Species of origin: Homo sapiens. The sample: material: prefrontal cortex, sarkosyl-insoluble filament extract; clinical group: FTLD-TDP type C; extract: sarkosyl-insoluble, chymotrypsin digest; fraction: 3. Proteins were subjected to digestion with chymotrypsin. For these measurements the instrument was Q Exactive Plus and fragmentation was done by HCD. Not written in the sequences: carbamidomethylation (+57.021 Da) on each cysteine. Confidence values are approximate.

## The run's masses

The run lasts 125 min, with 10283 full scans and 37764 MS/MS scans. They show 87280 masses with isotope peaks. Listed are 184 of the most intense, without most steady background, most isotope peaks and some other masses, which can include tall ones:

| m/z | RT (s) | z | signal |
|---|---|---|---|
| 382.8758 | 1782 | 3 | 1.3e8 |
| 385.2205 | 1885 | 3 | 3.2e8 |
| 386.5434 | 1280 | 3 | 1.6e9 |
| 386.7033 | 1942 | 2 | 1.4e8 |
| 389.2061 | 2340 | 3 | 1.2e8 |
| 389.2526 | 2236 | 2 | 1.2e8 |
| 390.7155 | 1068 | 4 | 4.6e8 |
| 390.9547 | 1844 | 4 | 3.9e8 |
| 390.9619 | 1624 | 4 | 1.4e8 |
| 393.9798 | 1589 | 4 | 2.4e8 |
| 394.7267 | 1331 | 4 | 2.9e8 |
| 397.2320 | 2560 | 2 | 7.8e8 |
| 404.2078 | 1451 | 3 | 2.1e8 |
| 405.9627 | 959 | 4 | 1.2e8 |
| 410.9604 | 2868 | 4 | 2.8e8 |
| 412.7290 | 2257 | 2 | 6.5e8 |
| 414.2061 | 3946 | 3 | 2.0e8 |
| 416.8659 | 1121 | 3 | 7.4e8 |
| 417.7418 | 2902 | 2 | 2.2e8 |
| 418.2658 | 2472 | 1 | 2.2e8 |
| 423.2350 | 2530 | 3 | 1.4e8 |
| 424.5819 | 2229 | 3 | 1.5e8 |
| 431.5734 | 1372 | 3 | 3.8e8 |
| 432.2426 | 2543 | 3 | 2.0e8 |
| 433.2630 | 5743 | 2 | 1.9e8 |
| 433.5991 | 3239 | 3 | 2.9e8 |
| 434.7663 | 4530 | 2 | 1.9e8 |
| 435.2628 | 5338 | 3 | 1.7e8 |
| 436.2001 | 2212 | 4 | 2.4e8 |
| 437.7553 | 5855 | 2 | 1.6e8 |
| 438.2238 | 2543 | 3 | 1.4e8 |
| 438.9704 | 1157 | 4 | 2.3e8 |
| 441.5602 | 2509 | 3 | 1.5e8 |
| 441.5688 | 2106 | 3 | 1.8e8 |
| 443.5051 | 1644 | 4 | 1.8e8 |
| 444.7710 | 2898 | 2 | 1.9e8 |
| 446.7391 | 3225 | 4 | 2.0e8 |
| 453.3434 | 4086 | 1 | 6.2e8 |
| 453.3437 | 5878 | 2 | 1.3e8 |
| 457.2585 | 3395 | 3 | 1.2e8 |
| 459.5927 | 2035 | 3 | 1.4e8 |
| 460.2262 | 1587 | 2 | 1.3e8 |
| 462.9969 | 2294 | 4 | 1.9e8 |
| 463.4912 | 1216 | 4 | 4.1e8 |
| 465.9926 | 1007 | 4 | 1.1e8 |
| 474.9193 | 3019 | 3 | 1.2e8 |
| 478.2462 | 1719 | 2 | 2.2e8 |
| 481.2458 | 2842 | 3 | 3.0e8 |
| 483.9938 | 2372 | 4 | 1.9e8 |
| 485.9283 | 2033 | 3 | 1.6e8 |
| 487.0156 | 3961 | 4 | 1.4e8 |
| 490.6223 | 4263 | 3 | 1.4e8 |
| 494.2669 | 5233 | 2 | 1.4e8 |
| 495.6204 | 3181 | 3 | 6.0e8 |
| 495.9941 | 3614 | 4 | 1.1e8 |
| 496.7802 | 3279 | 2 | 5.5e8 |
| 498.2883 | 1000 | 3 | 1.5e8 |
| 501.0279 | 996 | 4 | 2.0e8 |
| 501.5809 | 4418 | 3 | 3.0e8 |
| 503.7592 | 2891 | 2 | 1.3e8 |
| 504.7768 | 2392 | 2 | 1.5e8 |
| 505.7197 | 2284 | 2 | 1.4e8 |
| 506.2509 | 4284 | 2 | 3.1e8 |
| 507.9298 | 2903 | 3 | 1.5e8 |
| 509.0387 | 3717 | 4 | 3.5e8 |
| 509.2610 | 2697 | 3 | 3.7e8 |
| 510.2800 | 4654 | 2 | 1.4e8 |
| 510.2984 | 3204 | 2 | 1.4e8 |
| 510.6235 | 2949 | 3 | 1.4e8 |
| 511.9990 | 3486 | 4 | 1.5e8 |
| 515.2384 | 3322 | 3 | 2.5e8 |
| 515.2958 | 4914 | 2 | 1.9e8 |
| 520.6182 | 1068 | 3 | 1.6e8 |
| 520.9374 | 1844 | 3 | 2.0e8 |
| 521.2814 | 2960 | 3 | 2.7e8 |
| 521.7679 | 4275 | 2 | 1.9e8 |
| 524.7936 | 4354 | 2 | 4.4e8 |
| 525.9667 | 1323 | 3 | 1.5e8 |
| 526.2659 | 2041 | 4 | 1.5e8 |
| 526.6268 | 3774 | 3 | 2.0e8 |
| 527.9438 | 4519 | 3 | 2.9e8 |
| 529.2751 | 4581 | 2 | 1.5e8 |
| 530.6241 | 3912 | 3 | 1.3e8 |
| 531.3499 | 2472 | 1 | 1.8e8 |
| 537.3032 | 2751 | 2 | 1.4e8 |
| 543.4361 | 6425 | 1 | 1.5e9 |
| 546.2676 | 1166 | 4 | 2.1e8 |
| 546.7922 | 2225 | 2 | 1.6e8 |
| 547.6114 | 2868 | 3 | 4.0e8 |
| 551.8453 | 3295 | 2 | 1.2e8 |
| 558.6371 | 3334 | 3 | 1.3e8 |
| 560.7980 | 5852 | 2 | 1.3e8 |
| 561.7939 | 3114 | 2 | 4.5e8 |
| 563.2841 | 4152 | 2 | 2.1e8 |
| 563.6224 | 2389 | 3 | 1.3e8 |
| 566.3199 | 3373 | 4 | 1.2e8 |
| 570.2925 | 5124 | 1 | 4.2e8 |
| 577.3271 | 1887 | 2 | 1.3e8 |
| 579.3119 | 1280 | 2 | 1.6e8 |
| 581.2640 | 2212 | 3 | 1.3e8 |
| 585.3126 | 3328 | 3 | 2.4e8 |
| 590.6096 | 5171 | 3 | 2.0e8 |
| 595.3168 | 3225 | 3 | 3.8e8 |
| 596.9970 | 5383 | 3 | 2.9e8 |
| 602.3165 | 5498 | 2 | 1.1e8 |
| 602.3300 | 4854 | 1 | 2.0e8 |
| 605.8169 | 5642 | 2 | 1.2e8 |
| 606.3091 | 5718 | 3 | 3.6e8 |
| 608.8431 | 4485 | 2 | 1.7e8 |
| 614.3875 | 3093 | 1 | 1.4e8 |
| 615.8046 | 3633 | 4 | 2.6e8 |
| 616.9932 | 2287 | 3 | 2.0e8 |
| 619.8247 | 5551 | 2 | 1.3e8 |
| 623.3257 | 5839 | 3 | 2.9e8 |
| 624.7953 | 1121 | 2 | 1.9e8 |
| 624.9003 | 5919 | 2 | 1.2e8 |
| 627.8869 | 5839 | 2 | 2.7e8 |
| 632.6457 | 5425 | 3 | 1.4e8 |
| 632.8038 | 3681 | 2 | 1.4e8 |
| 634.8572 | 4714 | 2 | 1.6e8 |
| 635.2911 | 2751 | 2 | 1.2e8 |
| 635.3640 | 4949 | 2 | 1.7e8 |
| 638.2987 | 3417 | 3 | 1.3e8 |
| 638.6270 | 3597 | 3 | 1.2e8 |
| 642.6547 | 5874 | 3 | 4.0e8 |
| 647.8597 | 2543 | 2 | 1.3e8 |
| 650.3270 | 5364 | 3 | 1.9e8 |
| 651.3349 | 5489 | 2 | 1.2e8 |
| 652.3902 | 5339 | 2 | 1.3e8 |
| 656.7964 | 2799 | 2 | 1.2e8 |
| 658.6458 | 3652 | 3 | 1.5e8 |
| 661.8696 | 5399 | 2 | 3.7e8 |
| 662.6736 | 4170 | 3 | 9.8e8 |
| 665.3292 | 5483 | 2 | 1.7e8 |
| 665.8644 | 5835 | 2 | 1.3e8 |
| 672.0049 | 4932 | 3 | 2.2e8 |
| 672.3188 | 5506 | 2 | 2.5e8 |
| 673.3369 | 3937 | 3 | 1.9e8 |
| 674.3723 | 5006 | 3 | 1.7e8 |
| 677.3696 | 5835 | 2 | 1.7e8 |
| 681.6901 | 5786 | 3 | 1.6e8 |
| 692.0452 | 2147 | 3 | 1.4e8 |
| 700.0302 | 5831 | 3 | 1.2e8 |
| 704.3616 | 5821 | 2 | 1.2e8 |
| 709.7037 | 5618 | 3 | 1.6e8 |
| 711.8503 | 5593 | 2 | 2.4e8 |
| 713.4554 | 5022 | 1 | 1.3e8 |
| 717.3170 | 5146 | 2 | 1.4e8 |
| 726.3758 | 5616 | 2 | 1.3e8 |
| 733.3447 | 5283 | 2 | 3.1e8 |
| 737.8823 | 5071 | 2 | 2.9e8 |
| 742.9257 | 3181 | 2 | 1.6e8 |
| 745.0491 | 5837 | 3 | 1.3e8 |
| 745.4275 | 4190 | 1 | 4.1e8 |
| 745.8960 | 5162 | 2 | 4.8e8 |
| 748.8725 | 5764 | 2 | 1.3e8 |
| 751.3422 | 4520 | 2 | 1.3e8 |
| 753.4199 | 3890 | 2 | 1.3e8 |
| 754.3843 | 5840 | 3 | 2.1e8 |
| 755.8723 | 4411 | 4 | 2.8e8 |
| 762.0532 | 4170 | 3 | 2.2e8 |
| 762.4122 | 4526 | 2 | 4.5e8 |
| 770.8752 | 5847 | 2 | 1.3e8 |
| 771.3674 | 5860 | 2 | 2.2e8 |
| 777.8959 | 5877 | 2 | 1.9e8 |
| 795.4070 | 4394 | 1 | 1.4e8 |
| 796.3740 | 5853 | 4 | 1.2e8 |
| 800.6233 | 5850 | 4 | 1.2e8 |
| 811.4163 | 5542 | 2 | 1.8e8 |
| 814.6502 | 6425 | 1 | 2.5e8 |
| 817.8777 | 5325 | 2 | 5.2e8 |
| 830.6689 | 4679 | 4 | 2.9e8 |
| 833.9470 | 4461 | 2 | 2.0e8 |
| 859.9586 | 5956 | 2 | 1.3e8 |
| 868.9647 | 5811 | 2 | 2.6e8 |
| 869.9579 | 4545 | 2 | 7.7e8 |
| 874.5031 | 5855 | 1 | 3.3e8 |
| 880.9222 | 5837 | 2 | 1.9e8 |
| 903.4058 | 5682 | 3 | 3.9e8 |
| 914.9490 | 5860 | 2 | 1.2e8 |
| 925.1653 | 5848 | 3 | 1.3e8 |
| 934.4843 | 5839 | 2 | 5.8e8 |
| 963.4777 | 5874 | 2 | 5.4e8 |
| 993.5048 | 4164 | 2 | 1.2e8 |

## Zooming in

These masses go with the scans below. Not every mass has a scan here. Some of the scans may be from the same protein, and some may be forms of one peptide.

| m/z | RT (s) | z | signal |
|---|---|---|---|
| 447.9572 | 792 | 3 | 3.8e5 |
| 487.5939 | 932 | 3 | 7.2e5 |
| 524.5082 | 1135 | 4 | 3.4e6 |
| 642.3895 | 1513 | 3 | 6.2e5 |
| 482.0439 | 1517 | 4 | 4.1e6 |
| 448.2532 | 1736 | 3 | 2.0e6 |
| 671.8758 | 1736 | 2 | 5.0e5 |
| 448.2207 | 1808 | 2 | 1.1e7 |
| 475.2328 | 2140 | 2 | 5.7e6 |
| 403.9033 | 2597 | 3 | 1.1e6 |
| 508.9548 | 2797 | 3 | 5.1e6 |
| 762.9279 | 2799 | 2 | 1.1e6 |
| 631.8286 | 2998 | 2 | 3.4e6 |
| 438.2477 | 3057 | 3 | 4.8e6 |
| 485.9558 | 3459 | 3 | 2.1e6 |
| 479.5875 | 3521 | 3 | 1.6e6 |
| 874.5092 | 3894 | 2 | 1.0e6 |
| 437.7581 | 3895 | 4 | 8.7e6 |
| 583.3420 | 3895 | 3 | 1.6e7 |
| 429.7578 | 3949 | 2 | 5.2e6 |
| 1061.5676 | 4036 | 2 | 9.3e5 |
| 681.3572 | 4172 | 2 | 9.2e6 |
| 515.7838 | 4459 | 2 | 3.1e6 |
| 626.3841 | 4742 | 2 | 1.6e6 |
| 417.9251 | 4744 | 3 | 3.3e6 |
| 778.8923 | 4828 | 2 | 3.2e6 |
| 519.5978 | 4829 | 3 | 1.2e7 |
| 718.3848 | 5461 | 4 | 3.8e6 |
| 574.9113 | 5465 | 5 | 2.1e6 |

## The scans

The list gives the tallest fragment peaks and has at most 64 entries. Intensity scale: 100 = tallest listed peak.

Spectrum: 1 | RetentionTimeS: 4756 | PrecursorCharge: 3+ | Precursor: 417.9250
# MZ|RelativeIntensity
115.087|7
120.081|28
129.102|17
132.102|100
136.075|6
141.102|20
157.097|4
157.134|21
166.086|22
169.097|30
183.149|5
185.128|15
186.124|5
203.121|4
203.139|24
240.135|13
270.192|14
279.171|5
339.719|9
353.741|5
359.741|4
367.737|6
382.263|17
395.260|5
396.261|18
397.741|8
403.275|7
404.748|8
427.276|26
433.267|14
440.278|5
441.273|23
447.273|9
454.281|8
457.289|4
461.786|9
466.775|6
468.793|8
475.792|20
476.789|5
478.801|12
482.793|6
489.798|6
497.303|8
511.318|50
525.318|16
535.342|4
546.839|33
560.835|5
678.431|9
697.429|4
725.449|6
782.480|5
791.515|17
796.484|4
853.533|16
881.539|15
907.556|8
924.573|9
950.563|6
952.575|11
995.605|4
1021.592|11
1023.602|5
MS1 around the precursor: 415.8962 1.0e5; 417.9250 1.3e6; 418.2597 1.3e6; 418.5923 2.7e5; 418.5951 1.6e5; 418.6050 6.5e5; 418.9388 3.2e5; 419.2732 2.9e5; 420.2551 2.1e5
Top hit: RLPKMVGVPAAL
Estimated confidence: near certain, 99%
Protein: Trifunctional enzyme subunit alpha, mitochondrial (HADHA, P40939)
Interpreted peaks:
* 132.102 = y1
* 185.128 = y2-H2O
* 203.139 = y2
* 240.135 = internal PAA
* 270.192 = b2
* 441.273 = b8++
* 489.798 = b9++
* 525.318 = b10++
* 560.835 = b11++
* 725.449 = b6
* 881.539 = b8

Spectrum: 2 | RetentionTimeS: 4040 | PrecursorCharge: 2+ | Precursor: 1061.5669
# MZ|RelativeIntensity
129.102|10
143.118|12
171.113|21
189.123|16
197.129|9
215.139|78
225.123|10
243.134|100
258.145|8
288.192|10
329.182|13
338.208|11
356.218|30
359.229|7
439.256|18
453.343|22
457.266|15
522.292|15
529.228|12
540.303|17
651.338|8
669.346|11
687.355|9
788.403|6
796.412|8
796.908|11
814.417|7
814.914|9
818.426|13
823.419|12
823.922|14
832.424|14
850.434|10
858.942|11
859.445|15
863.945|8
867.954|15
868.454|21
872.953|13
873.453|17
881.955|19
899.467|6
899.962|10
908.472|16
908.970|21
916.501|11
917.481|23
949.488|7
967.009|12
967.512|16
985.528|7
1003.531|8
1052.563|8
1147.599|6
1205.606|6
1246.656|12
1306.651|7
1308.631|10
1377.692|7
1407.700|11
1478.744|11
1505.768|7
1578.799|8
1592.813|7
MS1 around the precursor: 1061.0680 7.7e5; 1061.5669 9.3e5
Top hit: EIITTEKTSKDTSASAVAVGL picked at isotope +1
Estimated confidence: near certain, 99%
Protein: Trifunctional enzyme subunit alpha, mitochondrial (HADHA, P40939)
Interpreted peaks:
* 171.113 = y2-H2O
* 189.123 = y2
* 215.139 = a2
* 225.123 = b2-H2O
* 243.134 = b2
* 258.145 = internal EK
* 288.192 = y3
* 329.182 = internal ASAV
* 338.208 = b3-H2O
* 356.218 = b3
* 359.229 = y4
* 439.256 = b4-H2O
* 457.266 = b4
* 540.303 = b5-H2O
* 669.346 = b6-H2O
* 687.355 = b6
* 796.908 = b15++
* 823.419 = b16-H2O++
* 823.922 = b16-H2O++ isotope
* 832.424 = b16++
* 872.953 = b17-H2O++
* 873.453 = b17-H2O++ isotope
* 881.955 = b17++
* 899.467 = b8-NH3
* 908.472 = b18-H2O++
* 908.970 = b18-NH3++
* 916.501 = b8
* 917.481 = b18++
* 967.009 = b19++
* 967.512 = b19++ isotope
* 985.528 = b9-H2O
* 1003.531 = b9
* 1052.563 = prec-NH3++
* 1246.656 = b11
* 1505.768 = b14
* 1592.813 = b15

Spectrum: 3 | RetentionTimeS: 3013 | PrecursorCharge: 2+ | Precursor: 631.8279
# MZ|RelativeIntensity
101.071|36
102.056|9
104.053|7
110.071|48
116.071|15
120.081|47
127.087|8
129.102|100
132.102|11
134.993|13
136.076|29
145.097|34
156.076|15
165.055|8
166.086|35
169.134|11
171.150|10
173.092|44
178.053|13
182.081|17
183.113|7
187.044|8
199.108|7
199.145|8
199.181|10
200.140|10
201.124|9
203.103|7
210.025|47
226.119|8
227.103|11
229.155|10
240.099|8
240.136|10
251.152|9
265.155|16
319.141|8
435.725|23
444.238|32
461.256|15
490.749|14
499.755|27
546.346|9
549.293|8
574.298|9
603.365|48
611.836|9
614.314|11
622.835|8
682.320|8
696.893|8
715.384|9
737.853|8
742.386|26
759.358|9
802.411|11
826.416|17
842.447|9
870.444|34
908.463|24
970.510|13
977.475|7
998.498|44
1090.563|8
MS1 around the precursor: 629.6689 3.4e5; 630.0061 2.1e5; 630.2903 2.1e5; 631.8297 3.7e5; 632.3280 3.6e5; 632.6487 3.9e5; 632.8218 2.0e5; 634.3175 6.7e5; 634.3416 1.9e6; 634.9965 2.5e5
Top hit: TALDRGQQQVF
Estimated confidence: near certain, 99%
Protein: Trifunctional enzyme subunit alpha, mitochondrial (HADHA, P40939)
Interpreted peaks:
* 101.071 = imm(Q)
* 120.081 = imm(F)
* 145.097 = a2
* 166.086 = y1
* 173.092 = b2
* 265.155 = y2
* 435.725 = b8++
* 490.749 = b9-H2O++
* 499.755 = b9++
* 549.293 = b10++
* 742.386 = b7
* 842.447 = a8
* 870.444 = b8
* 970.510 = a9
* 977.475 = y8
* 998.498 = b9
* 1090.563 = y9

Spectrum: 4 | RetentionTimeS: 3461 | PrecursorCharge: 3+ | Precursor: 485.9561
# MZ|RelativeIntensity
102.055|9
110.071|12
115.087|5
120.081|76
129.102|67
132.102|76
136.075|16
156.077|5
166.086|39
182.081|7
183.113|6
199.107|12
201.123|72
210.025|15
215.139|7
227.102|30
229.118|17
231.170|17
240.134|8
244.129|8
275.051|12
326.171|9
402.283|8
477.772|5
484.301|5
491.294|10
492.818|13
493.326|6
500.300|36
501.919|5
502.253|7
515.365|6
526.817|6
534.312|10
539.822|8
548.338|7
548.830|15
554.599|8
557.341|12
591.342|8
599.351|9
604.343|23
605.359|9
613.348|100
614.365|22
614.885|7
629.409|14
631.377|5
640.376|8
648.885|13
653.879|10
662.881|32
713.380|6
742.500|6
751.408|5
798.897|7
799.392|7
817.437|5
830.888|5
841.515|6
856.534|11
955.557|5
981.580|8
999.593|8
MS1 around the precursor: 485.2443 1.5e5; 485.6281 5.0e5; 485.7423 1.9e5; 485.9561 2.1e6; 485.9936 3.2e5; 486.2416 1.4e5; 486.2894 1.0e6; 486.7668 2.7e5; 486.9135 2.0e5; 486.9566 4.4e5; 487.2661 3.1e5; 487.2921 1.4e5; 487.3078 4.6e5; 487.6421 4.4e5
Top hit: KDRKTVLGTPEVL
Estimated confidence: near certain, 99%
Protein: Trifunctional enzyme subunit alpha, mitochondrial (HADHA, P40939)
Interpreted peaks:
* 102.055 = imm(E)
* 132.102 = y1
* 227.102 = b2-NH3
* 231.170 = y2
* 244.129 = b2
* 326.171 = internal PEV
* 491.294 = b9-H2O++
* 500.300 = b9++
* 539.822 = b10-H2O++
* 548.830 = b10++
* 604.343 = b11-H2O++
* 613.348 = b11++
* 653.879 = b12-H2O++
* 662.881 = b12++
* 981.580 = b9-H2O
* 999.593 = b9

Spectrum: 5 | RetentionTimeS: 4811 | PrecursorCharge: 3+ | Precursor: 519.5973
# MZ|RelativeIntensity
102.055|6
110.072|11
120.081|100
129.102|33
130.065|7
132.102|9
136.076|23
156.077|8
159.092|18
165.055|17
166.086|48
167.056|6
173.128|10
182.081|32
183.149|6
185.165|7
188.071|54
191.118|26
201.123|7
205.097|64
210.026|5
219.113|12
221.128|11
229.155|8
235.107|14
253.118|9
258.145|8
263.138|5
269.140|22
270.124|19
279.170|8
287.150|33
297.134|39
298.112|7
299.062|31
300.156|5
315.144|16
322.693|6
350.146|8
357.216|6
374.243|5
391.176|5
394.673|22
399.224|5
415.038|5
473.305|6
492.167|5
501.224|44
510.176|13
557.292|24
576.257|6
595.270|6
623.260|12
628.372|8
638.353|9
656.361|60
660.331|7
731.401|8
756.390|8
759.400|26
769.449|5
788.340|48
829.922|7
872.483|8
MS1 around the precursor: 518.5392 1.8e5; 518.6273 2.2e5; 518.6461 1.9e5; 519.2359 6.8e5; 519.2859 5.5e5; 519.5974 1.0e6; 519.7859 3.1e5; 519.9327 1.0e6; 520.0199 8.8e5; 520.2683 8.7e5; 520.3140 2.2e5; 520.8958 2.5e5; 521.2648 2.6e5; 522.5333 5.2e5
Top hit: KEVEAVIPDHCIF
Estimated confidence: near certain, 99%
Protein: Trifunctional enzyme subunit alpha, mitochondrial (HADHA, P40939)
Interpreted peaks:
* 102.055 = imm(E)
* 110.072 = imm(H)
* 120.081 = imm(F)
* 166.086 = y1
* 258.145 = b2
* 279.170 = y2
* 300.156 = internal VEA
* 350.146 = internal PDH
* 357.216 = b3
* 394.673 = y6++
* 399.224 = internal VEAV
* 510.176 = internal PDHC
* 557.292 = b5
* 576.257 = y4
* 623.260 = internal PDHCI
* 638.353 = b6-H2O
* 656.361 = b6
* 769.449 = b7
* 788.340 = y6

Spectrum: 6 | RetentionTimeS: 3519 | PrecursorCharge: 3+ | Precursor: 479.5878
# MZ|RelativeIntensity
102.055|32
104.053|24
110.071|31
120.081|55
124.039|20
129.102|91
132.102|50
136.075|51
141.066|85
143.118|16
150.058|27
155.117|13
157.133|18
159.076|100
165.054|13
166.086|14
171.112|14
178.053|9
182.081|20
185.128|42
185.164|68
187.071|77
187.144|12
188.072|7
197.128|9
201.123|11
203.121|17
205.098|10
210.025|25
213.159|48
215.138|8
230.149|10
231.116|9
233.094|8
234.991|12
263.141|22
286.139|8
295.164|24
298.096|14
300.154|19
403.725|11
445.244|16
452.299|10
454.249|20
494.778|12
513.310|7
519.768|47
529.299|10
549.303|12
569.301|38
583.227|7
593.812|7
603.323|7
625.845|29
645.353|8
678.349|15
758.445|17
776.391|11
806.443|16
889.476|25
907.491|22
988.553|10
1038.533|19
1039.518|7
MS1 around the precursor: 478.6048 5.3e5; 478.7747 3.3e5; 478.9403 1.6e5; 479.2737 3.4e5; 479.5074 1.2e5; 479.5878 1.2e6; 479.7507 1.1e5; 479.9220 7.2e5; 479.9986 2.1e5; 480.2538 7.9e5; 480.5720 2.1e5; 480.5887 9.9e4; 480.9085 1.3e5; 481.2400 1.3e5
Top hit: GELVMTKESKALM
Estimated confidence: near certain, 99%
Protein: Trifunctional enzyme subunit alpha, mitochondrial (HADHA, P40939)
Interpreted peaks:
* 102.055 = imm(E)
* 104.053 = imm(M)
* 150.058 = y1
* 159.076 = a2
* 187.071 = b2
* 263.141 = y2
* 300.154 = b3
* 403.725 = y7++
* 445.244 = y4-NH3
* 454.249 = y8++
* 519.768 = y9++
* 549.303 = y5
* 569.301 = y10++
* 625.845 = y11++
* 678.349 = y6
* 806.443 = y7
* 889.476 = y8-H2O
* 907.491 = y8
* 1038.533 = y9

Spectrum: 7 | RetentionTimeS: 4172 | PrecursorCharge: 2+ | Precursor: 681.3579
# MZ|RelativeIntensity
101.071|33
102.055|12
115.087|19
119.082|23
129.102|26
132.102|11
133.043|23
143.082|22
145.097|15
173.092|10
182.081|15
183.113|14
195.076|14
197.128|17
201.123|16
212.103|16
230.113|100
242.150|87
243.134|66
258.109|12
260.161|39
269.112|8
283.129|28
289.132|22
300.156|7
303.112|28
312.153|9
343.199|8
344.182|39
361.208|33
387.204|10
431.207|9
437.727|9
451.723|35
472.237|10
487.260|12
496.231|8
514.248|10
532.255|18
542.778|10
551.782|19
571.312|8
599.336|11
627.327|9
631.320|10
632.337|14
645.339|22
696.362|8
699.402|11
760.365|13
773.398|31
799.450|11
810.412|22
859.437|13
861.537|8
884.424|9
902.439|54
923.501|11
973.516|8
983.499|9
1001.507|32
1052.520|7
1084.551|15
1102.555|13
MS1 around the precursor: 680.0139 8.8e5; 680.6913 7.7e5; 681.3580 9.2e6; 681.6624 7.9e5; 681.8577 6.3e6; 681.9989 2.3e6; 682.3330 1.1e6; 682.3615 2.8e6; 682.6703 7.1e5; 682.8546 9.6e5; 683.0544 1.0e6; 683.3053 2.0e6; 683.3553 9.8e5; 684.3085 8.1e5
Top hit: AACKTLQEVTQL
Estimated confidence: near certain, 99%
Protein: Trifunctional enzyme subunit alpha, mitochondrial (HADHA, P40939)
Interpreted peaks:
* 101.071 = imm(Q)
* 102.055 = imm(E)
* 115.087 = a2
* 132.102 = y1
* 133.043 = imm(C(cam))
* 143.082 = b2
* 183.113 = internal VT-H2O
* 201.123 = internal VT
* 212.103 = internal TQ-H2O
* 230.113 = internal TQ
* 242.150 = y2-H2O
* 243.134 = y2-NH3
* 258.109 = internal QE
* 260.161 = y2
* 289.132 = internal CK
* 303.112 = b3
* 343.199 = y3-H2O
* 344.182 = y3-NH3
* 361.208 = y3
* 387.204 = b7++
* 431.207 = b4
* 451.723 = b8++
* 472.237 = internal TLQE
* 514.248 = b5-H2O
* 532.255 = b5
* 542.778 = b10-H2O++
* 551.782 = b10++
* 571.312 = y5-H2O
* 627.327 = b6-H2O
* 645.339 = b6
* 773.398 = b7
* 884.424 = b8-H2O
* 902.439 = b8
* 973.516 = a9
* 983.499 = b9-H2O
* 1001.507 = b9
* 1084.551 = b10-H2O
* 1102.555 = b10

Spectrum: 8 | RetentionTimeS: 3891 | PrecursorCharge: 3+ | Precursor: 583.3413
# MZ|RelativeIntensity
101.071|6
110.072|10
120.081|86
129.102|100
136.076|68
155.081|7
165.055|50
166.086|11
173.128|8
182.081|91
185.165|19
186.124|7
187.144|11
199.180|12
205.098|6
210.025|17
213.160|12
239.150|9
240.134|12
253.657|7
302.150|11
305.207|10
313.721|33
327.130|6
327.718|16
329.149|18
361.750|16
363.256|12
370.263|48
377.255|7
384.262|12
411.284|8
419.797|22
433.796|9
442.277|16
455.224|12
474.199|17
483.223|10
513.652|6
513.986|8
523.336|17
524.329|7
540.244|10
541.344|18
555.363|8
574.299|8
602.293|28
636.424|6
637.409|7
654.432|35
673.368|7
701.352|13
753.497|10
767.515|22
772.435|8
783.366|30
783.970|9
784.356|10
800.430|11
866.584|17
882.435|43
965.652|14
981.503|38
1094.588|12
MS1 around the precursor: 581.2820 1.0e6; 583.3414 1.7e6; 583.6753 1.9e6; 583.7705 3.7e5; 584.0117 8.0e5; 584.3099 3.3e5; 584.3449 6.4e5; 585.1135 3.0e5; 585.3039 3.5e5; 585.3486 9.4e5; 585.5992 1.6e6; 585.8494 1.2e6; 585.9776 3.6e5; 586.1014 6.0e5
Top hit: KQGKVIIVVKDGPGFY
Estimated confidence: near certain, 99%
Protein: Trifunctional enzyme subunit alpha, mitochondrial (HADHA, P40939)
Interpreted peaks:
* 101.071 = imm(Q)
* 120.081 = b2-H2O++
* 136.076 = imm(Y)
* 155.081 = internal GP
* 182.081 = y1
* 185.165 = internal VI-CO
* 186.124 = internal GK
* 205.098 = internal GF
* 213.160 = internal VI
* 239.150 = b2-H2O
* 240.134 = b2-NH3
* 302.150 = internal PGF
* 327.130 = internal DGPG
* 327.718 = b6++
* 329.149 = y2
* 384.262 = b7++
* 433.796 = b8++
* 442.277 = b4
* 483.223 = y4
* 523.336 = b5-H2O
* 540.244 = y5
* 541.344 = b5
* 636.424 = b6-H2O
* 637.409 = b6-NH3
* 654.432 = b6
* 767.515 = b7
* 783.366 = y7
* 783.970 = b15++
* 866.584 = b8
* 882.435 = y8
* 965.652 = b9
* 981.503 = y9
* 1094.588 = y10

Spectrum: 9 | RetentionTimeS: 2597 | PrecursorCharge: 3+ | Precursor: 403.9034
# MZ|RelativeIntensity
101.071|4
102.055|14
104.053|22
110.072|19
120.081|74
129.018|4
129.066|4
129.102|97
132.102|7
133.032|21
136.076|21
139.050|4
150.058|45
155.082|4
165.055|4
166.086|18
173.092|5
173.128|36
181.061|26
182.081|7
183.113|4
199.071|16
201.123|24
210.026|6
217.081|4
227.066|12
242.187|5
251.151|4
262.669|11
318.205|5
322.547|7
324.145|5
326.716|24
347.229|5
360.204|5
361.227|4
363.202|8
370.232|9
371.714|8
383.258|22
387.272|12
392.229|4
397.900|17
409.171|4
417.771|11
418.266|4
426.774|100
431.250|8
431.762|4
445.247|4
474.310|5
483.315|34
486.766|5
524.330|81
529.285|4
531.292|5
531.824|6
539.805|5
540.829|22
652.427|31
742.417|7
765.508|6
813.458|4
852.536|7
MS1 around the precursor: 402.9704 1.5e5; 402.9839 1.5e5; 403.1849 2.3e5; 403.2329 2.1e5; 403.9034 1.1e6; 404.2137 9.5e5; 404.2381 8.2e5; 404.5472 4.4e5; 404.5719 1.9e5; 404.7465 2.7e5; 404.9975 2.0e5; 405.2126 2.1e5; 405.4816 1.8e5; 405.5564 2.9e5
Top hit: EDLSLKHRVL
Estimated confidence: near certain, 99%
Protein: Trifunctional enzyme subunit alpha, mitochondrial (HADHA, P40939)
Interpreted peaks:
* 102.055 = a1
* 110.072 = imm(H)
* 132.102 = y1
* 173.128 = internal LS-CO
* 183.113 = internal LS-H2O
* 201.123 = internal LS
* 217.081 = a2
* 227.066 = b2-H2O
* 242.187 = internal LK
* 262.669 = y4++
* 318.205 = y5-NH3++
* 322.547 = y8+++
* 326.716 = y5++
* 383.258 = y6++
* 387.272 = y3
* 397.900 = prec-H2O+++
* 417.771 = y7-H2O++
* 426.774 = y7++
* 474.310 = y8-H2O++
* 483.315 = y8++
* 524.330 = y4
* 531.292 = b9-NH3++
* 531.824 = y9-H2O++
* 539.805 = b9++
* 540.829 = y9++
* 652.427 = y5
* 765.508 = y6
* 852.536 = y7

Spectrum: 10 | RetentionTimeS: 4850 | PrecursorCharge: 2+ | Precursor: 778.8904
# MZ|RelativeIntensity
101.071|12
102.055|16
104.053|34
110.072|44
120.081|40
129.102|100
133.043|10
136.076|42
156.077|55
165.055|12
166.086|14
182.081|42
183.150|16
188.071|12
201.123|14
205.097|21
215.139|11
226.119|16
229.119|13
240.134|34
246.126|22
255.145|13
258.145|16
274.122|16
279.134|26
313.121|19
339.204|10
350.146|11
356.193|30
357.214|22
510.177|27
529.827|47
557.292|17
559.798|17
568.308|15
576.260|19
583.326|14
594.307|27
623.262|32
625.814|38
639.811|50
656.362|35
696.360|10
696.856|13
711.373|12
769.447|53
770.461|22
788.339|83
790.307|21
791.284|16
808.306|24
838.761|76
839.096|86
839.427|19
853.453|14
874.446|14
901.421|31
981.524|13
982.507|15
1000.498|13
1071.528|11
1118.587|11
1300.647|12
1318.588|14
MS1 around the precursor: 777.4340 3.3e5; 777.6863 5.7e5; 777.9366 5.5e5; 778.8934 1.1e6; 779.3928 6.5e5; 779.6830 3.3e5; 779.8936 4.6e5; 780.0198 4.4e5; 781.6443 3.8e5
Same neutral mass as scan 5, at another charge. Recurring here: scan 5's b2, b3, b5, b6, b7, y1, y4 and y6.
Top hit: KEVEAVIPDHCIF
Estimated confidence: near certain, 99%
Protein: Trifunctional enzyme subunit alpha, mitochondrial (HADHA, P40939)
Interpreted peaks:
* 102.055 = imm(E)
* 110.072 = imm(H)
* 120.081 = imm(F)
* 133.043 = imm(C(cam))
* 166.086 = y1
* 240.134 = b2-H2O
* 258.145 = b2
* 339.204 = b3-H2O
* 350.146 = internal PDH
* 357.214 = b3
* 510.177 = internal PDHC
* 557.292 = b5
* 559.798 = b10++
* 576.260 = y4
* 623.262 = internal PDHCI
* 639.811 = b11++
* 656.362 = b6
* 696.360 = b12++
* 696.856 = b12++ isotope
* 769.447 = b7
* 788.339 = y6
* 901.421 = y7
* 981.524 = b9
* 1000.498 = y8
* 1071.528 = y9
* 1118.587 = b10

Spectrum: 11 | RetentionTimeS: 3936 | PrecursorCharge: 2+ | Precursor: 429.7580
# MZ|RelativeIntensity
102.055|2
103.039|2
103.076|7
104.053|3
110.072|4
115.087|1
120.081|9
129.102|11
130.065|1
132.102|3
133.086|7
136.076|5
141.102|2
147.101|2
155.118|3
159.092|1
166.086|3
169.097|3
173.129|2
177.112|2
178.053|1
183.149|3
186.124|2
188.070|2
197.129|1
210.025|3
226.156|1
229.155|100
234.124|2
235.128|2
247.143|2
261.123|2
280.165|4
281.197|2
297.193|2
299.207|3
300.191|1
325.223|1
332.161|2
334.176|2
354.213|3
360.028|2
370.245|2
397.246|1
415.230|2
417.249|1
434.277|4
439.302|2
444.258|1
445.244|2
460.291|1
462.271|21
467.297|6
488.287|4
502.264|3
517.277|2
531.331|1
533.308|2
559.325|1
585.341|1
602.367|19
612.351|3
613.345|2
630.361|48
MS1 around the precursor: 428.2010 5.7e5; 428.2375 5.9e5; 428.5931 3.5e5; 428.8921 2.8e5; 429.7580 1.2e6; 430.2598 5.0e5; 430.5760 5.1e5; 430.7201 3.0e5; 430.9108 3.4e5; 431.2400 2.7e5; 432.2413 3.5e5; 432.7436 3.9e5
Top hit: KGLYPAPL
Estimated confidence: near certain, 99%
Protein: Trifunctional enzyme subunit alpha, mitochondrial (HADHA, P40939)
Interpreted peaks:
* 132.102 = y1
* 136.076 = imm(Y)
* 169.097 = b2-NH3
* 186.124 = b2
* 229.155 = y2
* 261.123 = internal YP
* 280.165 = b5++
* 281.197 = b3-H2O
* 299.207 = b3
* 300.191 = y3
* 332.161 = internal YPA
* 334.176 = internal GLY
* 397.246 = y4
* 434.277 = a4
* 444.258 = b4-H2O
* 445.244 = b4-NH3
* 462.271 = b4
* 531.331 = a5
* 559.325 = b5
* 602.367 = a6
* 612.351 = b6-H2O
* 630.361 = b6

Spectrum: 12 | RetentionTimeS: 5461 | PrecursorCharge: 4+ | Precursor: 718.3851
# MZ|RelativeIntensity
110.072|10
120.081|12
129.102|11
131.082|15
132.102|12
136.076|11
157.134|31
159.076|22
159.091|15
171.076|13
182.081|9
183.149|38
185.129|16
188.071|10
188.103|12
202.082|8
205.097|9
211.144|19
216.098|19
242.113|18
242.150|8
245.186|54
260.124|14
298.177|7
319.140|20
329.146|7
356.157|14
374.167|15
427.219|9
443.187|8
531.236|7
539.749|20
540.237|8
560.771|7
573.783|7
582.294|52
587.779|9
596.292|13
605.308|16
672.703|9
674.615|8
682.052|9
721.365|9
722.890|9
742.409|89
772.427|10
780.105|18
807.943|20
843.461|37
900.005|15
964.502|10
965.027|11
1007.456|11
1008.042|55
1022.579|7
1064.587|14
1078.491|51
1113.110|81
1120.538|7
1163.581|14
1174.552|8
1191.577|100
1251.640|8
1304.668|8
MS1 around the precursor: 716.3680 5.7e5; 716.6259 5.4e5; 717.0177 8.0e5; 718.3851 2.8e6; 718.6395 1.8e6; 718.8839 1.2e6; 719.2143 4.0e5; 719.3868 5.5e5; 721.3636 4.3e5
Top hit: ASNTSALPISEIAAVSKRPEKVIGMHY picked at isotope +1
Estimated confidence: near certain, 98%
Protein: Trifunctional enzyme subunit alpha, mitochondrial (HADHA, P40939)
Interpreted peaks:
* 110.072 = imm(H)
* 131.082 = a2
* 136.076 = imm(Y)
* 159.076 = b2
* 182.081 = y1
* 242.113 = internal TSA-H2O
* 242.150 = internal AAV
* 260.124 = internal TSA
* 298.177 = internal PIS
* 319.140 = y2
* 356.157 = b4-H2O
* 374.167 = b4
* 427.219 = internal PISE
* 443.187 = b5-H2O
* 722.890 = y12++
* 742.409 = y20+++
* 772.427 = y13++
* 780.105 = y21+++
* 807.943 = y14++
* 843.461 = y15++
* 900.005 = y16++
* 1008.042 = y18++
* 1064.587 = y19++
* 1113.110 = y20++

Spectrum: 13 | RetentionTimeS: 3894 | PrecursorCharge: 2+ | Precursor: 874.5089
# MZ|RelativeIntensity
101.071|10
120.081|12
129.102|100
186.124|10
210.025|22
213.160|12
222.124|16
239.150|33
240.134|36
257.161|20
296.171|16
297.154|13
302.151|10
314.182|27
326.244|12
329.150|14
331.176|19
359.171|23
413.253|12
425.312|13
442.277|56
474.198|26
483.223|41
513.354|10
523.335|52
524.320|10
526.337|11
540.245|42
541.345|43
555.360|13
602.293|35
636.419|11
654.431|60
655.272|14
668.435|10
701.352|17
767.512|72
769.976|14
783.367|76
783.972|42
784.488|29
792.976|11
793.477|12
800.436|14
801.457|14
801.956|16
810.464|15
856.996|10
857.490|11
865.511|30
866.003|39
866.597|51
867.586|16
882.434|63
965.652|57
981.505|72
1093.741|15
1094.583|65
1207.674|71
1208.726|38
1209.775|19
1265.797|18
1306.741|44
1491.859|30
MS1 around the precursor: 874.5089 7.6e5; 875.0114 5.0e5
Same neutral mass as scan 8, in a different charge state and at about the same time. Recurring here: that scan's b15++, y2, y4, y5, y7, y8, y9 and y10.
Top hit: KQGKVIIVVKDGPGFY
Estimated confidence: near certain, 99%
Protein: Trifunctional enzyme subunit alpha, mitochondrial (HADHA, P40939)
Interpreted peaks:
* 101.071 = imm(Q)
* 120.081 = imm(F)
* 186.124 = internal GK
* 213.160 = internal VI
* 239.150 = b2-H2O
* 240.134 = b2-NH3
* 257.161 = b2
* 296.171 = b3-H2O
* 297.154 = b3-NH3
* 302.151 = internal PGF
* 314.182 = b3
* 326.244 = internal VII
* 329.150 = y2
* 359.171 = internal GPGF
* 413.253 = internal QGKV
* 425.312 = internal VIIV
* 442.277 = b4
* 483.223 = y4
* 513.354 = a5
* 523.335 = b5-H2O
* 524.320 = b5-NH3
* 540.245 = y5
* 541.345 = b5
* 636.419 = b6-H2O
* 654.431 = b6
* 655.272 = y6
* 767.512 = b7
* 783.367 = y7
* 783.972 = b15++
* 801.457 = y15-H2O++
* 801.956 = y15-H2O++ isotope
* 810.464 = y15++
* 865.511 = prec-H2O++
* 866.003 = prec-NH3++
* 882.434 = y8
* 965.652 = b9
* 981.505 = y9
* 1093.741 = b10
* 1094.583 = y10
* 1207.674 = y11
* 1265.797 = b12
* 1306.741 = y12
* 1491.859 = y14

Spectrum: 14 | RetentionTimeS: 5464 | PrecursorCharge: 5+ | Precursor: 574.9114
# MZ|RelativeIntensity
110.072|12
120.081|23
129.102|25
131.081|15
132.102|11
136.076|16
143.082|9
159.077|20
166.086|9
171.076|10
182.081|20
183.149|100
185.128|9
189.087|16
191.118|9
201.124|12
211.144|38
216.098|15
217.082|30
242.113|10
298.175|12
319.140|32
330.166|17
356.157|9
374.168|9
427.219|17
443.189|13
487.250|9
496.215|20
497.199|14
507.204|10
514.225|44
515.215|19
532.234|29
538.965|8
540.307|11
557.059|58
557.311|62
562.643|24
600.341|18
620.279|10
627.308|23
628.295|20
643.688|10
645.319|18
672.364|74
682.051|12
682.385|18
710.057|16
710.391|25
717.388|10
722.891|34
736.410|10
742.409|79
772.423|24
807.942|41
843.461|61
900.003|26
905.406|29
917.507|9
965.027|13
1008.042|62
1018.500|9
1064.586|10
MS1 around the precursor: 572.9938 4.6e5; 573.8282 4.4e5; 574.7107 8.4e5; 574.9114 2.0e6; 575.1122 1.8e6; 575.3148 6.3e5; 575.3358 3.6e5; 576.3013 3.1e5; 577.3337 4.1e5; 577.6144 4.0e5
Top hit: ASNTSALPISEIAAVSKRPEKVIGMHY picked at isotope +1
Estimated confidence: near certain, 99%
Protein: Trifunctional enzyme subunit alpha, mitochondrial (HADHA, P40939)
Interpreted peaks:
* 110.072 = imm(H)
* 131.081 = a2
* 136.076 = imm(Y)
* 143.082 = internal AA
* 159.077 = b2
* 171.076 = internal TS-H2O
* 182.081 = y1
* 183.149 = internal LP-CO
* 185.128 = internal AL
* 189.087 = internal TS
* 201.124 = internal IS
* 211.144 = internal LP
* 216.098 = internal NT
* 217.082 = internal SE
* 298.175 = internal PIS
* 319.140 = y2
* 330.166 = internal ISE
* 356.157 = b4-H2O
* 374.168 = b4
* 427.219 = internal PISE
* 443.189 = b5-H2O
* 507.204 = y4
* 514.225 = b6-H2O
* 515.215 = b6-NH3
* 532.234 = b6
* 538.965 = y14+++
* 540.307 = internal PISEI
* 562.643 = y15+++
* 600.341 = y16+++
* 620.279 = y5
* 627.308 = b7-H2O
* 628.295 = b7-NH3
* 645.319 = b7
* 672.364 = y18+++
* 710.057 = y19+++
* 710.391 = y19+++ isotope
* 722.891 = y12++
* 742.409 = y20+++
* 772.423 = y13++
* 807.942 = y14++
* 843.461 = y15++
* 900.003 = y16++
* 1008.042 = y18++
* 1064.586 = y19++

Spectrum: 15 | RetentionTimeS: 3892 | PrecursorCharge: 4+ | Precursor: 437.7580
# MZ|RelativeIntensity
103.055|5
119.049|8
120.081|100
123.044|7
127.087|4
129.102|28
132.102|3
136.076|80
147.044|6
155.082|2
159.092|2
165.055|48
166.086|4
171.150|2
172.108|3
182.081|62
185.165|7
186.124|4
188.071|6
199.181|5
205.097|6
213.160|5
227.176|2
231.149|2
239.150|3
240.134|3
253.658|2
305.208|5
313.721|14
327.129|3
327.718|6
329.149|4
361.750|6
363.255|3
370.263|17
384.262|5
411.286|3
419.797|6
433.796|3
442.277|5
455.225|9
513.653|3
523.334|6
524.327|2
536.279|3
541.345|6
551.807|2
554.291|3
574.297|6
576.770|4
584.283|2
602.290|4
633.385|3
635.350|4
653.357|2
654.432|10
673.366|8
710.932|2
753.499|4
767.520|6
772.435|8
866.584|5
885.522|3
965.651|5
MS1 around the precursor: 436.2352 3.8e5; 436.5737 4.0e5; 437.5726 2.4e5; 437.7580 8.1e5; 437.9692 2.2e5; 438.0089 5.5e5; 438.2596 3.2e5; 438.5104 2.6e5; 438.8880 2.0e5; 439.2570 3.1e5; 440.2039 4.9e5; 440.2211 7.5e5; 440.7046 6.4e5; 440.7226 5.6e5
Same neutral mass as scan 13, at another charge and at about the same time. Shared peaks include that scan's b4, b5, b6, b7, b9 and y2.
Top hit: KQGKVIIVVKDGPGFY
Estimated confidence: near certain, 99%
Protein: Trifunctional enzyme subunit alpha, mitochondrial (HADHA, P40939)
Interpreted peaks:
* 120.081 = b2-H2O++
* 127.087 = internal GP-CO
* 136.076 = imm(Y)
* 155.082 = internal GP
* 182.081 = y1
* 185.165 = internal VI-CO
* 186.124 = internal GK
* 199.181 = internal II-CO
* 205.097 = internal GF
* 213.160 = internal VI
* 227.176 = internal II
* 239.150 = b2-H2O
* 240.134 = b2-NH3
* 327.129 = internal DGPG
* 327.718 = b6++
* 329.149 = y2
* 384.262 = b7++
* 433.796 = b8++
* 442.277 = b4
* 523.334 = b5-H2O
* 541.345 = b5
* 654.432 = b6
* 767.520 = b7
* 866.584 = b8
* 965.651 = b9

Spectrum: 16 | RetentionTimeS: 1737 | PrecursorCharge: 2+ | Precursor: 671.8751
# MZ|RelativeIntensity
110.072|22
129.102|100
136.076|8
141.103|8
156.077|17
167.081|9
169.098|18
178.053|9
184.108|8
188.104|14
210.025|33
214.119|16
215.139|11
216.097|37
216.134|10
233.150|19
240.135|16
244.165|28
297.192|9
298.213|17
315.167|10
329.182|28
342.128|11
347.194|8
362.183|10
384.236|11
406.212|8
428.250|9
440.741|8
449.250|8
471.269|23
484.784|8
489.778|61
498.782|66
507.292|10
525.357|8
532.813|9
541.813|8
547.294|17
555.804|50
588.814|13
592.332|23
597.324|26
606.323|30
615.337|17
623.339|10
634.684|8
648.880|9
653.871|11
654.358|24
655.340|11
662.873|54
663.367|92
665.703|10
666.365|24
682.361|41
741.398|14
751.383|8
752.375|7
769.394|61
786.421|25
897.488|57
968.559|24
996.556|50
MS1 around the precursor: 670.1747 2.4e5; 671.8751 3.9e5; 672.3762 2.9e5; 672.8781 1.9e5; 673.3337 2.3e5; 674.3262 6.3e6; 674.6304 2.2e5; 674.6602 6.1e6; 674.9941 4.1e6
Top hit: RINSPNSKVNTL
Estimated confidence: near certain, 99%
Protein: Trifunctional enzyme subunit alpha, mitochondrial (HADHA, P40939)
Interpreted peaks:
* 188.104 = internal NT-CO
* 214.119 = internal VN
* 215.139 = y2-H2O
* 216.097 = internal NT
* 216.134 = internal SK
* 233.150 = y2
* 315.167 = internal INS
* 329.182 = y3-H2O
* 347.194 = y3
* 384.236 = b3
* 428.250 = y4-H2O
* 440.741 = b8-NH3++
* 449.250 = b8++
* 471.269 = b4
* 489.778 = b9-H2O++
* 498.782 = b9++
* 547.294 = b10-NH3++
* 555.804 = b10++
* 597.324 = b11-H2O++
* 606.323 = b11++
* 662.873 = prec-H2O++
* 663.367 = prec-NH3++
* 682.361 = b6
* 741.398 = a7
* 751.383 = b7-H2O
* 752.375 = b7-NH3
* 769.394 = b7
* 897.488 = b8
* 968.559 = a9
* 996.556 = b9

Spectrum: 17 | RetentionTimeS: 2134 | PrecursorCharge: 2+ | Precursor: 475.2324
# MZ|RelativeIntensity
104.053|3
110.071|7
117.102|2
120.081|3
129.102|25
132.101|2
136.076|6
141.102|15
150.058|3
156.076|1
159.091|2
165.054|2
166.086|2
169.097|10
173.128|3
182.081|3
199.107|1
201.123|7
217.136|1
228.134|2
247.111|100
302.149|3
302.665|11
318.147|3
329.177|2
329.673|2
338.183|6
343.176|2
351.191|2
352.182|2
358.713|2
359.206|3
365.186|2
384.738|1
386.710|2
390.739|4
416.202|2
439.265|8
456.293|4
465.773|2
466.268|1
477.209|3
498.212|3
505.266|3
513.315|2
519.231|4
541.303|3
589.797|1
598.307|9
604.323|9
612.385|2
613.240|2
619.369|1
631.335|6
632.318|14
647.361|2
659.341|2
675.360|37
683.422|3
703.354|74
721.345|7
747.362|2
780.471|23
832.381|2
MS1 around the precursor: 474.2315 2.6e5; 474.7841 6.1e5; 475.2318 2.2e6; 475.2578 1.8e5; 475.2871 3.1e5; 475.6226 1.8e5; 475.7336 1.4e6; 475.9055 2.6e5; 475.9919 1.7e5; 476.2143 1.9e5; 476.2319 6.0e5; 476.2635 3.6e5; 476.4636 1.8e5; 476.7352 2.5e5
Top hit: TTRCLAPM
Estimated confidence: near certain, 99%
Protein: Trifunctional enzyme subunit alpha, mitochondrial (HADHA, P40939)
Interpreted peaks:
* 104.053 = imm(M)
* 141.102 = internal AP-CO
* 150.058 = y1
* 169.097 = internal AP
* 247.111 = y2
* 318.147 = y3
* 343.176 = b6-H2O++
* 352.182 = b6++
* 359.206 = b3
* 519.231 = b4
* 604.323 = a5
* 632.318 = b5
* 675.360 = a6
* 703.354 = b6
* 747.362 = y6

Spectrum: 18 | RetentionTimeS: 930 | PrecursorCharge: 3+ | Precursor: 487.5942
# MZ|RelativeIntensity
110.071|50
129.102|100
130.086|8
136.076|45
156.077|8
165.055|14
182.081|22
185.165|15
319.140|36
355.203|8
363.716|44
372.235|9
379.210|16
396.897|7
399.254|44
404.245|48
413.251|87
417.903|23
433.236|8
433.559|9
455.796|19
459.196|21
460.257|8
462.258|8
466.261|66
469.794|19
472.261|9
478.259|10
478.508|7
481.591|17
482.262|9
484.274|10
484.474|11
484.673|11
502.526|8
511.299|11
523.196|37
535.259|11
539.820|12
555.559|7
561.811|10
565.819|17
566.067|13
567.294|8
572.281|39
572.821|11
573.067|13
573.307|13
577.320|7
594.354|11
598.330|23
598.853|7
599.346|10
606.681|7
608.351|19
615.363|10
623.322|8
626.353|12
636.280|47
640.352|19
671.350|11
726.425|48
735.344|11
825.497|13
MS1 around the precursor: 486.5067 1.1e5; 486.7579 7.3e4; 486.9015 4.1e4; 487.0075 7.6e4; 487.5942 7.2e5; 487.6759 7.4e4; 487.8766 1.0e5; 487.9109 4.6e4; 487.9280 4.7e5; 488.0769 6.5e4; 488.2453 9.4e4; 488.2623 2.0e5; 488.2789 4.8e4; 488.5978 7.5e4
Top hit: SKRPEKVIGM[Oxidation]HY
Estimated confidence: near certain, 99%
Protein: Trifunctional enzyme subunit alpha, mitochondrial (HADHA, P40939)
Interpreted peaks:
* 110.071 = imm(H)
* 136.076 = imm(Y)
* 182.081 = y1
* 319.140 = y2
* 363.716 = b6++
* 372.235 = b3
* 404.245 = b7-H2O++
* 413.251 = b7++
* 459.196 = y4-CH4SO
* 466.261 = prec-CH4SO+++
* 469.794 = b8++
* 481.591 = prec-H2O+++
* 511.299 = internal KRPE
* 523.196 = y4
* 572.281 = y5-CH4SO
* 598.330 = b5
* 623.322 = y10++
* 636.280 = y5
* 640.352 = b11++
* 671.350 = y6-CH4SO
* 726.425 = b6
* 735.344 = y6
* 825.497 = b7

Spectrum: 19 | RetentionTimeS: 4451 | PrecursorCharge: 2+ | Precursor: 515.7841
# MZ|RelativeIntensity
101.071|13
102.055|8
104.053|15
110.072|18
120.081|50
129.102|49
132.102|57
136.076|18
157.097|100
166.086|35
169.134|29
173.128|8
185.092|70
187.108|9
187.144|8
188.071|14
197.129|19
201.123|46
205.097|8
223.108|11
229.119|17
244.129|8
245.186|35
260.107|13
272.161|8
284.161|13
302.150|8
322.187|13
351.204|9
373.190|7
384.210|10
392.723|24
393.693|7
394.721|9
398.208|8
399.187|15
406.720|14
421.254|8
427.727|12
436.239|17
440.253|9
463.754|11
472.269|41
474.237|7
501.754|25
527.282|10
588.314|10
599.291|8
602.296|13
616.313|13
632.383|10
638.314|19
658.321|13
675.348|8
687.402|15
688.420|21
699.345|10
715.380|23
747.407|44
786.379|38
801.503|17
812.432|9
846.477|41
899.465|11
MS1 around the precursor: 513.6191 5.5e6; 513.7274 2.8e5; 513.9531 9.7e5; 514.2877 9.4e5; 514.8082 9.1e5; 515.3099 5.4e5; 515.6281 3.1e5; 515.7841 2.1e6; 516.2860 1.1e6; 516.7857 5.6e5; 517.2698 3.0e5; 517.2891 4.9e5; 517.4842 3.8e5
Top hit: SPVDKMQLL
Estimated confidence: near certain, 99%
Protein: Trifunctional enzyme subunit alpha, mitochondrial (HADHA, P40939)
Interpreted peaks:
* 101.071 = imm(Q)
* 104.053 = imm(M)
* 132.102 = y1
* 157.097 = a2
* 169.134 = internal PV-CO
* 185.092 = b2
* 197.129 = internal PV
* 244.129 = internal DK
* 245.186 = y2
* 260.107 = internal MQ
* 284.161 = b3
* 373.190 = internal MQL
* 393.693 = b7++
* 399.187 = b4
* 440.253 = internal PVDK
* 463.754 = y8-NH3++
* 472.269 = y8++
* 474.237 = internal VDKM
* 527.282 = b5
* 632.383 = y5
* 658.321 = b6
* 699.345 = internal PVDKMQ
* 747.407 = y6
* 786.379 = b7
* 846.477 = y7
* 899.465 = b8

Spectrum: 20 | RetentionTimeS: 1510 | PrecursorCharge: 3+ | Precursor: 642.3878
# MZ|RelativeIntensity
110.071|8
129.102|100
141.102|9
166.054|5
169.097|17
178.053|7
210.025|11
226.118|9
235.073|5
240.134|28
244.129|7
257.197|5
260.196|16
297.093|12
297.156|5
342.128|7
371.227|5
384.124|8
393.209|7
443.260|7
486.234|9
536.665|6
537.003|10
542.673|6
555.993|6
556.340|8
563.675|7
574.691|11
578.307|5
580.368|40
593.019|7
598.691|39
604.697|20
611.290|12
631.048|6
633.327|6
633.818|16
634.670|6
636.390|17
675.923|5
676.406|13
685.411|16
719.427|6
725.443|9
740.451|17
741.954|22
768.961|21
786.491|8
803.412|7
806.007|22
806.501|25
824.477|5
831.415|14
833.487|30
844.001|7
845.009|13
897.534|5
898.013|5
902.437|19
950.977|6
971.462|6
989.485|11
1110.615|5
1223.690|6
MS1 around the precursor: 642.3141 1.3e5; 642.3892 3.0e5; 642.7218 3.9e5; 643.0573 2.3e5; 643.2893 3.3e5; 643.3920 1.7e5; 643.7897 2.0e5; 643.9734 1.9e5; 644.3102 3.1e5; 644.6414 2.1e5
Top hit: ADKKISPKRDKGLVEKL
Estimated confidence: very likely, 90%
Protein: Trifunctional enzyme subunit alpha, mitochondrial (HADHA, P40939)
Interpreted peaks:
* 260.196 = y2
* 297.156 = b3-H2O
* 371.227 = y3-H2O
* 443.260 = b4
* 556.340 = b5
* 580.368 = y15+++
* 636.390 = prec-H2O+++
* 676.406 = y12-H2O++
* 685.411 = y12++
* 719.427 = b13++
* 741.954 = y13++
* 768.961 = b14++
* 806.007 = y14++
* 824.477 = b15-H2O++
* 833.487 = b15++
* 897.534 = b16++

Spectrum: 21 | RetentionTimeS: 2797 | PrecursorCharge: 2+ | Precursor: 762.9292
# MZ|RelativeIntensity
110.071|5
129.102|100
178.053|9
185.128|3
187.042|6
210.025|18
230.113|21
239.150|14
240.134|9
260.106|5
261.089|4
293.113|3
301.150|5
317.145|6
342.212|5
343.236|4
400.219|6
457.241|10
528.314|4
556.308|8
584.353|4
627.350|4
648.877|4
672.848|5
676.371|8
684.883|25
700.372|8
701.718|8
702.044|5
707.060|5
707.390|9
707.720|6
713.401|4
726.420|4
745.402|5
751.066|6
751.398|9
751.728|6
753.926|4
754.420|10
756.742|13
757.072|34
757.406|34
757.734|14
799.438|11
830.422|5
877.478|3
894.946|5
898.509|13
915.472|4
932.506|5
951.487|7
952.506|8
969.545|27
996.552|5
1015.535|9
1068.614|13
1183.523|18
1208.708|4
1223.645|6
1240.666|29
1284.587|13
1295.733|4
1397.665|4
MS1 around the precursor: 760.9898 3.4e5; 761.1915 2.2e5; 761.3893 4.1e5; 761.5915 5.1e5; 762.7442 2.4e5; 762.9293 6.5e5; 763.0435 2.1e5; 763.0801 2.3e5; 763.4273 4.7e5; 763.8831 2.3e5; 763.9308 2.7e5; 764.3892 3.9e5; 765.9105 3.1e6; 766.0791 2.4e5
Top hit: GVKGDVAVVRINSPN
Estimated confidence: near certain, 99%
Protein: Trifunctional enzyme subunit alpha, mitochondrial (HADHA, P40939)
Interpreted peaks:
* 129.102 = a2
* 230.113 = y2
* 301.150 = internal KGD
* 317.145 = y3
* 342.212 = b4
* 400.219 = y7++
* 457.241 = b5
* 528.314 = a6
* 556.308 = b6
* 627.350 = b7
* 676.371 = y13-NH3++
* 684.883 = y13++
* 700.372 = y6
* 726.420 = b8
* 753.926 = prec-H2O++
* 754.420 = prec-NH3++
* 799.438 = y7
* 898.509 = y8
* 969.545 = y9
* 1068.614 = y10
* 1208.708 = b12
* 1223.645 = y12-NH3
* 1240.666 = y12
* 1295.733 = b13

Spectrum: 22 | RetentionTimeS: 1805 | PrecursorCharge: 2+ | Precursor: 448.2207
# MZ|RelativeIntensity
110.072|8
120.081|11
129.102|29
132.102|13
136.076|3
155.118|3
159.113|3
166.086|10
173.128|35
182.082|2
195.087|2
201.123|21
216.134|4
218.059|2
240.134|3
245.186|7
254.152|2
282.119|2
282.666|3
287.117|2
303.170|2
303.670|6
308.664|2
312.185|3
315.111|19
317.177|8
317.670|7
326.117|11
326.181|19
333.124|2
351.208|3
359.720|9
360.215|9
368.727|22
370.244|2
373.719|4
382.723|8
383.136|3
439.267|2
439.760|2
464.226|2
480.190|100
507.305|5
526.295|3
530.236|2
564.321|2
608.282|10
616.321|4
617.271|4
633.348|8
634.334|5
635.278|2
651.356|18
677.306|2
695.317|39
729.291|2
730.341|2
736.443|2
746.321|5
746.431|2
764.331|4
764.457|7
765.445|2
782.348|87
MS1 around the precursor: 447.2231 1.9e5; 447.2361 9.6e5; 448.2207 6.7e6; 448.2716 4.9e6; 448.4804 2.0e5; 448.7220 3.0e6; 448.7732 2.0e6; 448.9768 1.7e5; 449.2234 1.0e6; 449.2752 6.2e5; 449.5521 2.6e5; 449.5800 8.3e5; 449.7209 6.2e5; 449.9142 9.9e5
Top hit: ISSKPGCF
Estimated confidence: near certain, 99%
Protein: Trifunctional enzyme subunit alpha, mitochondrial (HADHA, P40939)
Interpreted peaks:
* 120.081 = imm(F)
* 166.086 = y1
* 173.128 = a2
* 201.123 = b2
* 216.134 = internal SK
* 218.059 = internal GC
* 315.111 = internal PGC
* 326.117 = y2
* 383.136 = y3
* 480.190 = y4
* 608.282 = y5
* 677.306 = y6-H2O
* 695.317 = y6
* 764.331 = y7-H2O
* 782.348 = y7
Another precursor seems to contribute: KLQHGSIL [z=2] - y1 132.102, y2 245.186, b3 370.244, b4 507.305, y5 526.295, b5 564.321, b6 651.356

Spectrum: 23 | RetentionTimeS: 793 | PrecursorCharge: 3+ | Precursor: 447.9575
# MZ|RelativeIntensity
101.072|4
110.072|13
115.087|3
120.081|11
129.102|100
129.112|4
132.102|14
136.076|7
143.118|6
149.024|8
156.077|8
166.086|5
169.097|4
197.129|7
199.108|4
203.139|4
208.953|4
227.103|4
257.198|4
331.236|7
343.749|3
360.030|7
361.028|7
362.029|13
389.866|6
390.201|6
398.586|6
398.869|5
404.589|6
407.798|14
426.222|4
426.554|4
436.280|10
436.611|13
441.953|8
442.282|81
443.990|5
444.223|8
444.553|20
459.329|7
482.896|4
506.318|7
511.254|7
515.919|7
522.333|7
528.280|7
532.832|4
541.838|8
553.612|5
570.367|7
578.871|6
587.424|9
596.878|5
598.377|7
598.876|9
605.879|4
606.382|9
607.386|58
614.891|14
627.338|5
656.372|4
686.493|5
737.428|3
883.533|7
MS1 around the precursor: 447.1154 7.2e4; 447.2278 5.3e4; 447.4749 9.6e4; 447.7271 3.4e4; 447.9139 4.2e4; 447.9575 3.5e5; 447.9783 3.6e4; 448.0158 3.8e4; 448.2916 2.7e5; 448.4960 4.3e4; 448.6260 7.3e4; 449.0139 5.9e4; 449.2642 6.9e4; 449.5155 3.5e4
Top hit: KGLNDKVKKKAL
Estimated confidence: near certain, 99%
Protein: Trifunctional enzyme subunit alpha, mitochondrial (HADHA, P40939)
Interpreted peaks:
* 132.102 = y1
* 169.097 = b2-NH3
* 203.139 = y2
* 257.198 = internal KK
* 331.236 = y3
* 343.749 = y6++
* 407.798 = y7++
* 441.953 = prec-H2O+++
* 442.282 = prec-NH3+++
* 459.329 = y4
* 506.318 = b9++
* 511.254 = b5-NH3
* 522.333 = y9++
* 528.280 = b5
* 570.367 = b10++
* 578.871 = y10++
* 587.424 = y5
* 596.878 = b11-H2O++
* 598.377 = y11-H2O++
* 598.876 = y11-NH3++
* 605.879 = b11++
* 607.386 = y11++
* 656.372 = b6
* 686.493 = y6
* 737.428 = b7-H2O
* 883.533 = b8

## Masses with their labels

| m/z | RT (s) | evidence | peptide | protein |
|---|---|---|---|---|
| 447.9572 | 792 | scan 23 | KGLNDKVKKKAL | HADHA |
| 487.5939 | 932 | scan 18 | SKRPEKVIGM[Oxidation]HY | HADHA |
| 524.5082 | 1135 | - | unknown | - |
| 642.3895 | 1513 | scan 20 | ADKKISPKRDKGLVEKL | HADHA |
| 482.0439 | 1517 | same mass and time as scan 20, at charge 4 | ADKKISPKRDKGLVEKL | HADHA |
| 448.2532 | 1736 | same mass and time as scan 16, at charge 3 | RINSPNSKVNTL | HADHA |
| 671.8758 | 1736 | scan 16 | RINSPNSKVNTL | HADHA |
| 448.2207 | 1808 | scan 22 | ISSKPGCF | HADHA |
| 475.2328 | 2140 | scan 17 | TTRCLAPM | HADHA |
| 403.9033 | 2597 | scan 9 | EDLSLKHRVL | HADHA |
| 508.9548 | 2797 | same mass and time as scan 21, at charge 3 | GVKGDVAVVRINSPN | HADHA |
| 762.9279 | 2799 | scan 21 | GVKGDVAVVRINSPN | HADHA |
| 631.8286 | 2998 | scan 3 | TALDRGQQQVF | HADHA |
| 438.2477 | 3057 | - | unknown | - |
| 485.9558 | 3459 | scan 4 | KDRKTVLGTPEVL | HADHA |
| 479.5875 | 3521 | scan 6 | GELVMTKESKALM | HADHA |
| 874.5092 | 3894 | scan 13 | KQGKVIIVVKDGPGFY | HADHA |
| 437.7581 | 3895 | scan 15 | KQGKVIIVVKDGPGFY | HADHA |
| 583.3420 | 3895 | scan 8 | KQGKVIIVVKDGPGFY | HADHA |
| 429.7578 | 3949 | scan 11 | KGLYPAPL | HADHA |
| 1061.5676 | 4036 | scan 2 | EIITTEKTSKDTSASAVAVGL picked at isotope +1 | HADHA |
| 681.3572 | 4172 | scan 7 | AACKTLQEVTQL | HADHA |
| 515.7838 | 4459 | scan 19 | SPVDKMQLL | HADHA |
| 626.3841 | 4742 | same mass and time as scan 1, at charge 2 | RLPKMVGVPAAL | HADHA |
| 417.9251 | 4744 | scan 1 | RLPKMVGVPAAL | HADHA |
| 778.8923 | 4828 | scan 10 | KEVEAVIPDHCIF | HADHA |
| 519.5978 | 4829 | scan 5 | KEVEAVIPDHCIF | HADHA |
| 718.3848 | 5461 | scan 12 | ASNTSALPISEIAAVSKRPEKVIGMHY picked at isotope +1 | HADHA |
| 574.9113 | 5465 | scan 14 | ASNTSALPISEIAAVSKRPEKVIGMHY picked at isotope +1 | HADHA |

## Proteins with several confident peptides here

- Scans 1, 2, 3, 4, 5, 6, 7, 8, 9, 10, 11, 12, 13, 14, 15, 16, 17, 18, 19, 20, 21, 22 and 23: 19 peptides of Trifunctional enzyme subunit alpha, mitochondrial (HADHA, P40939). These scans cover residues 44-64, 91-98, 108-119, 163-175, 187-198, 252-268, 295-302, 328-340, 395-417, 450-499 and 501-554 of its 763 residues.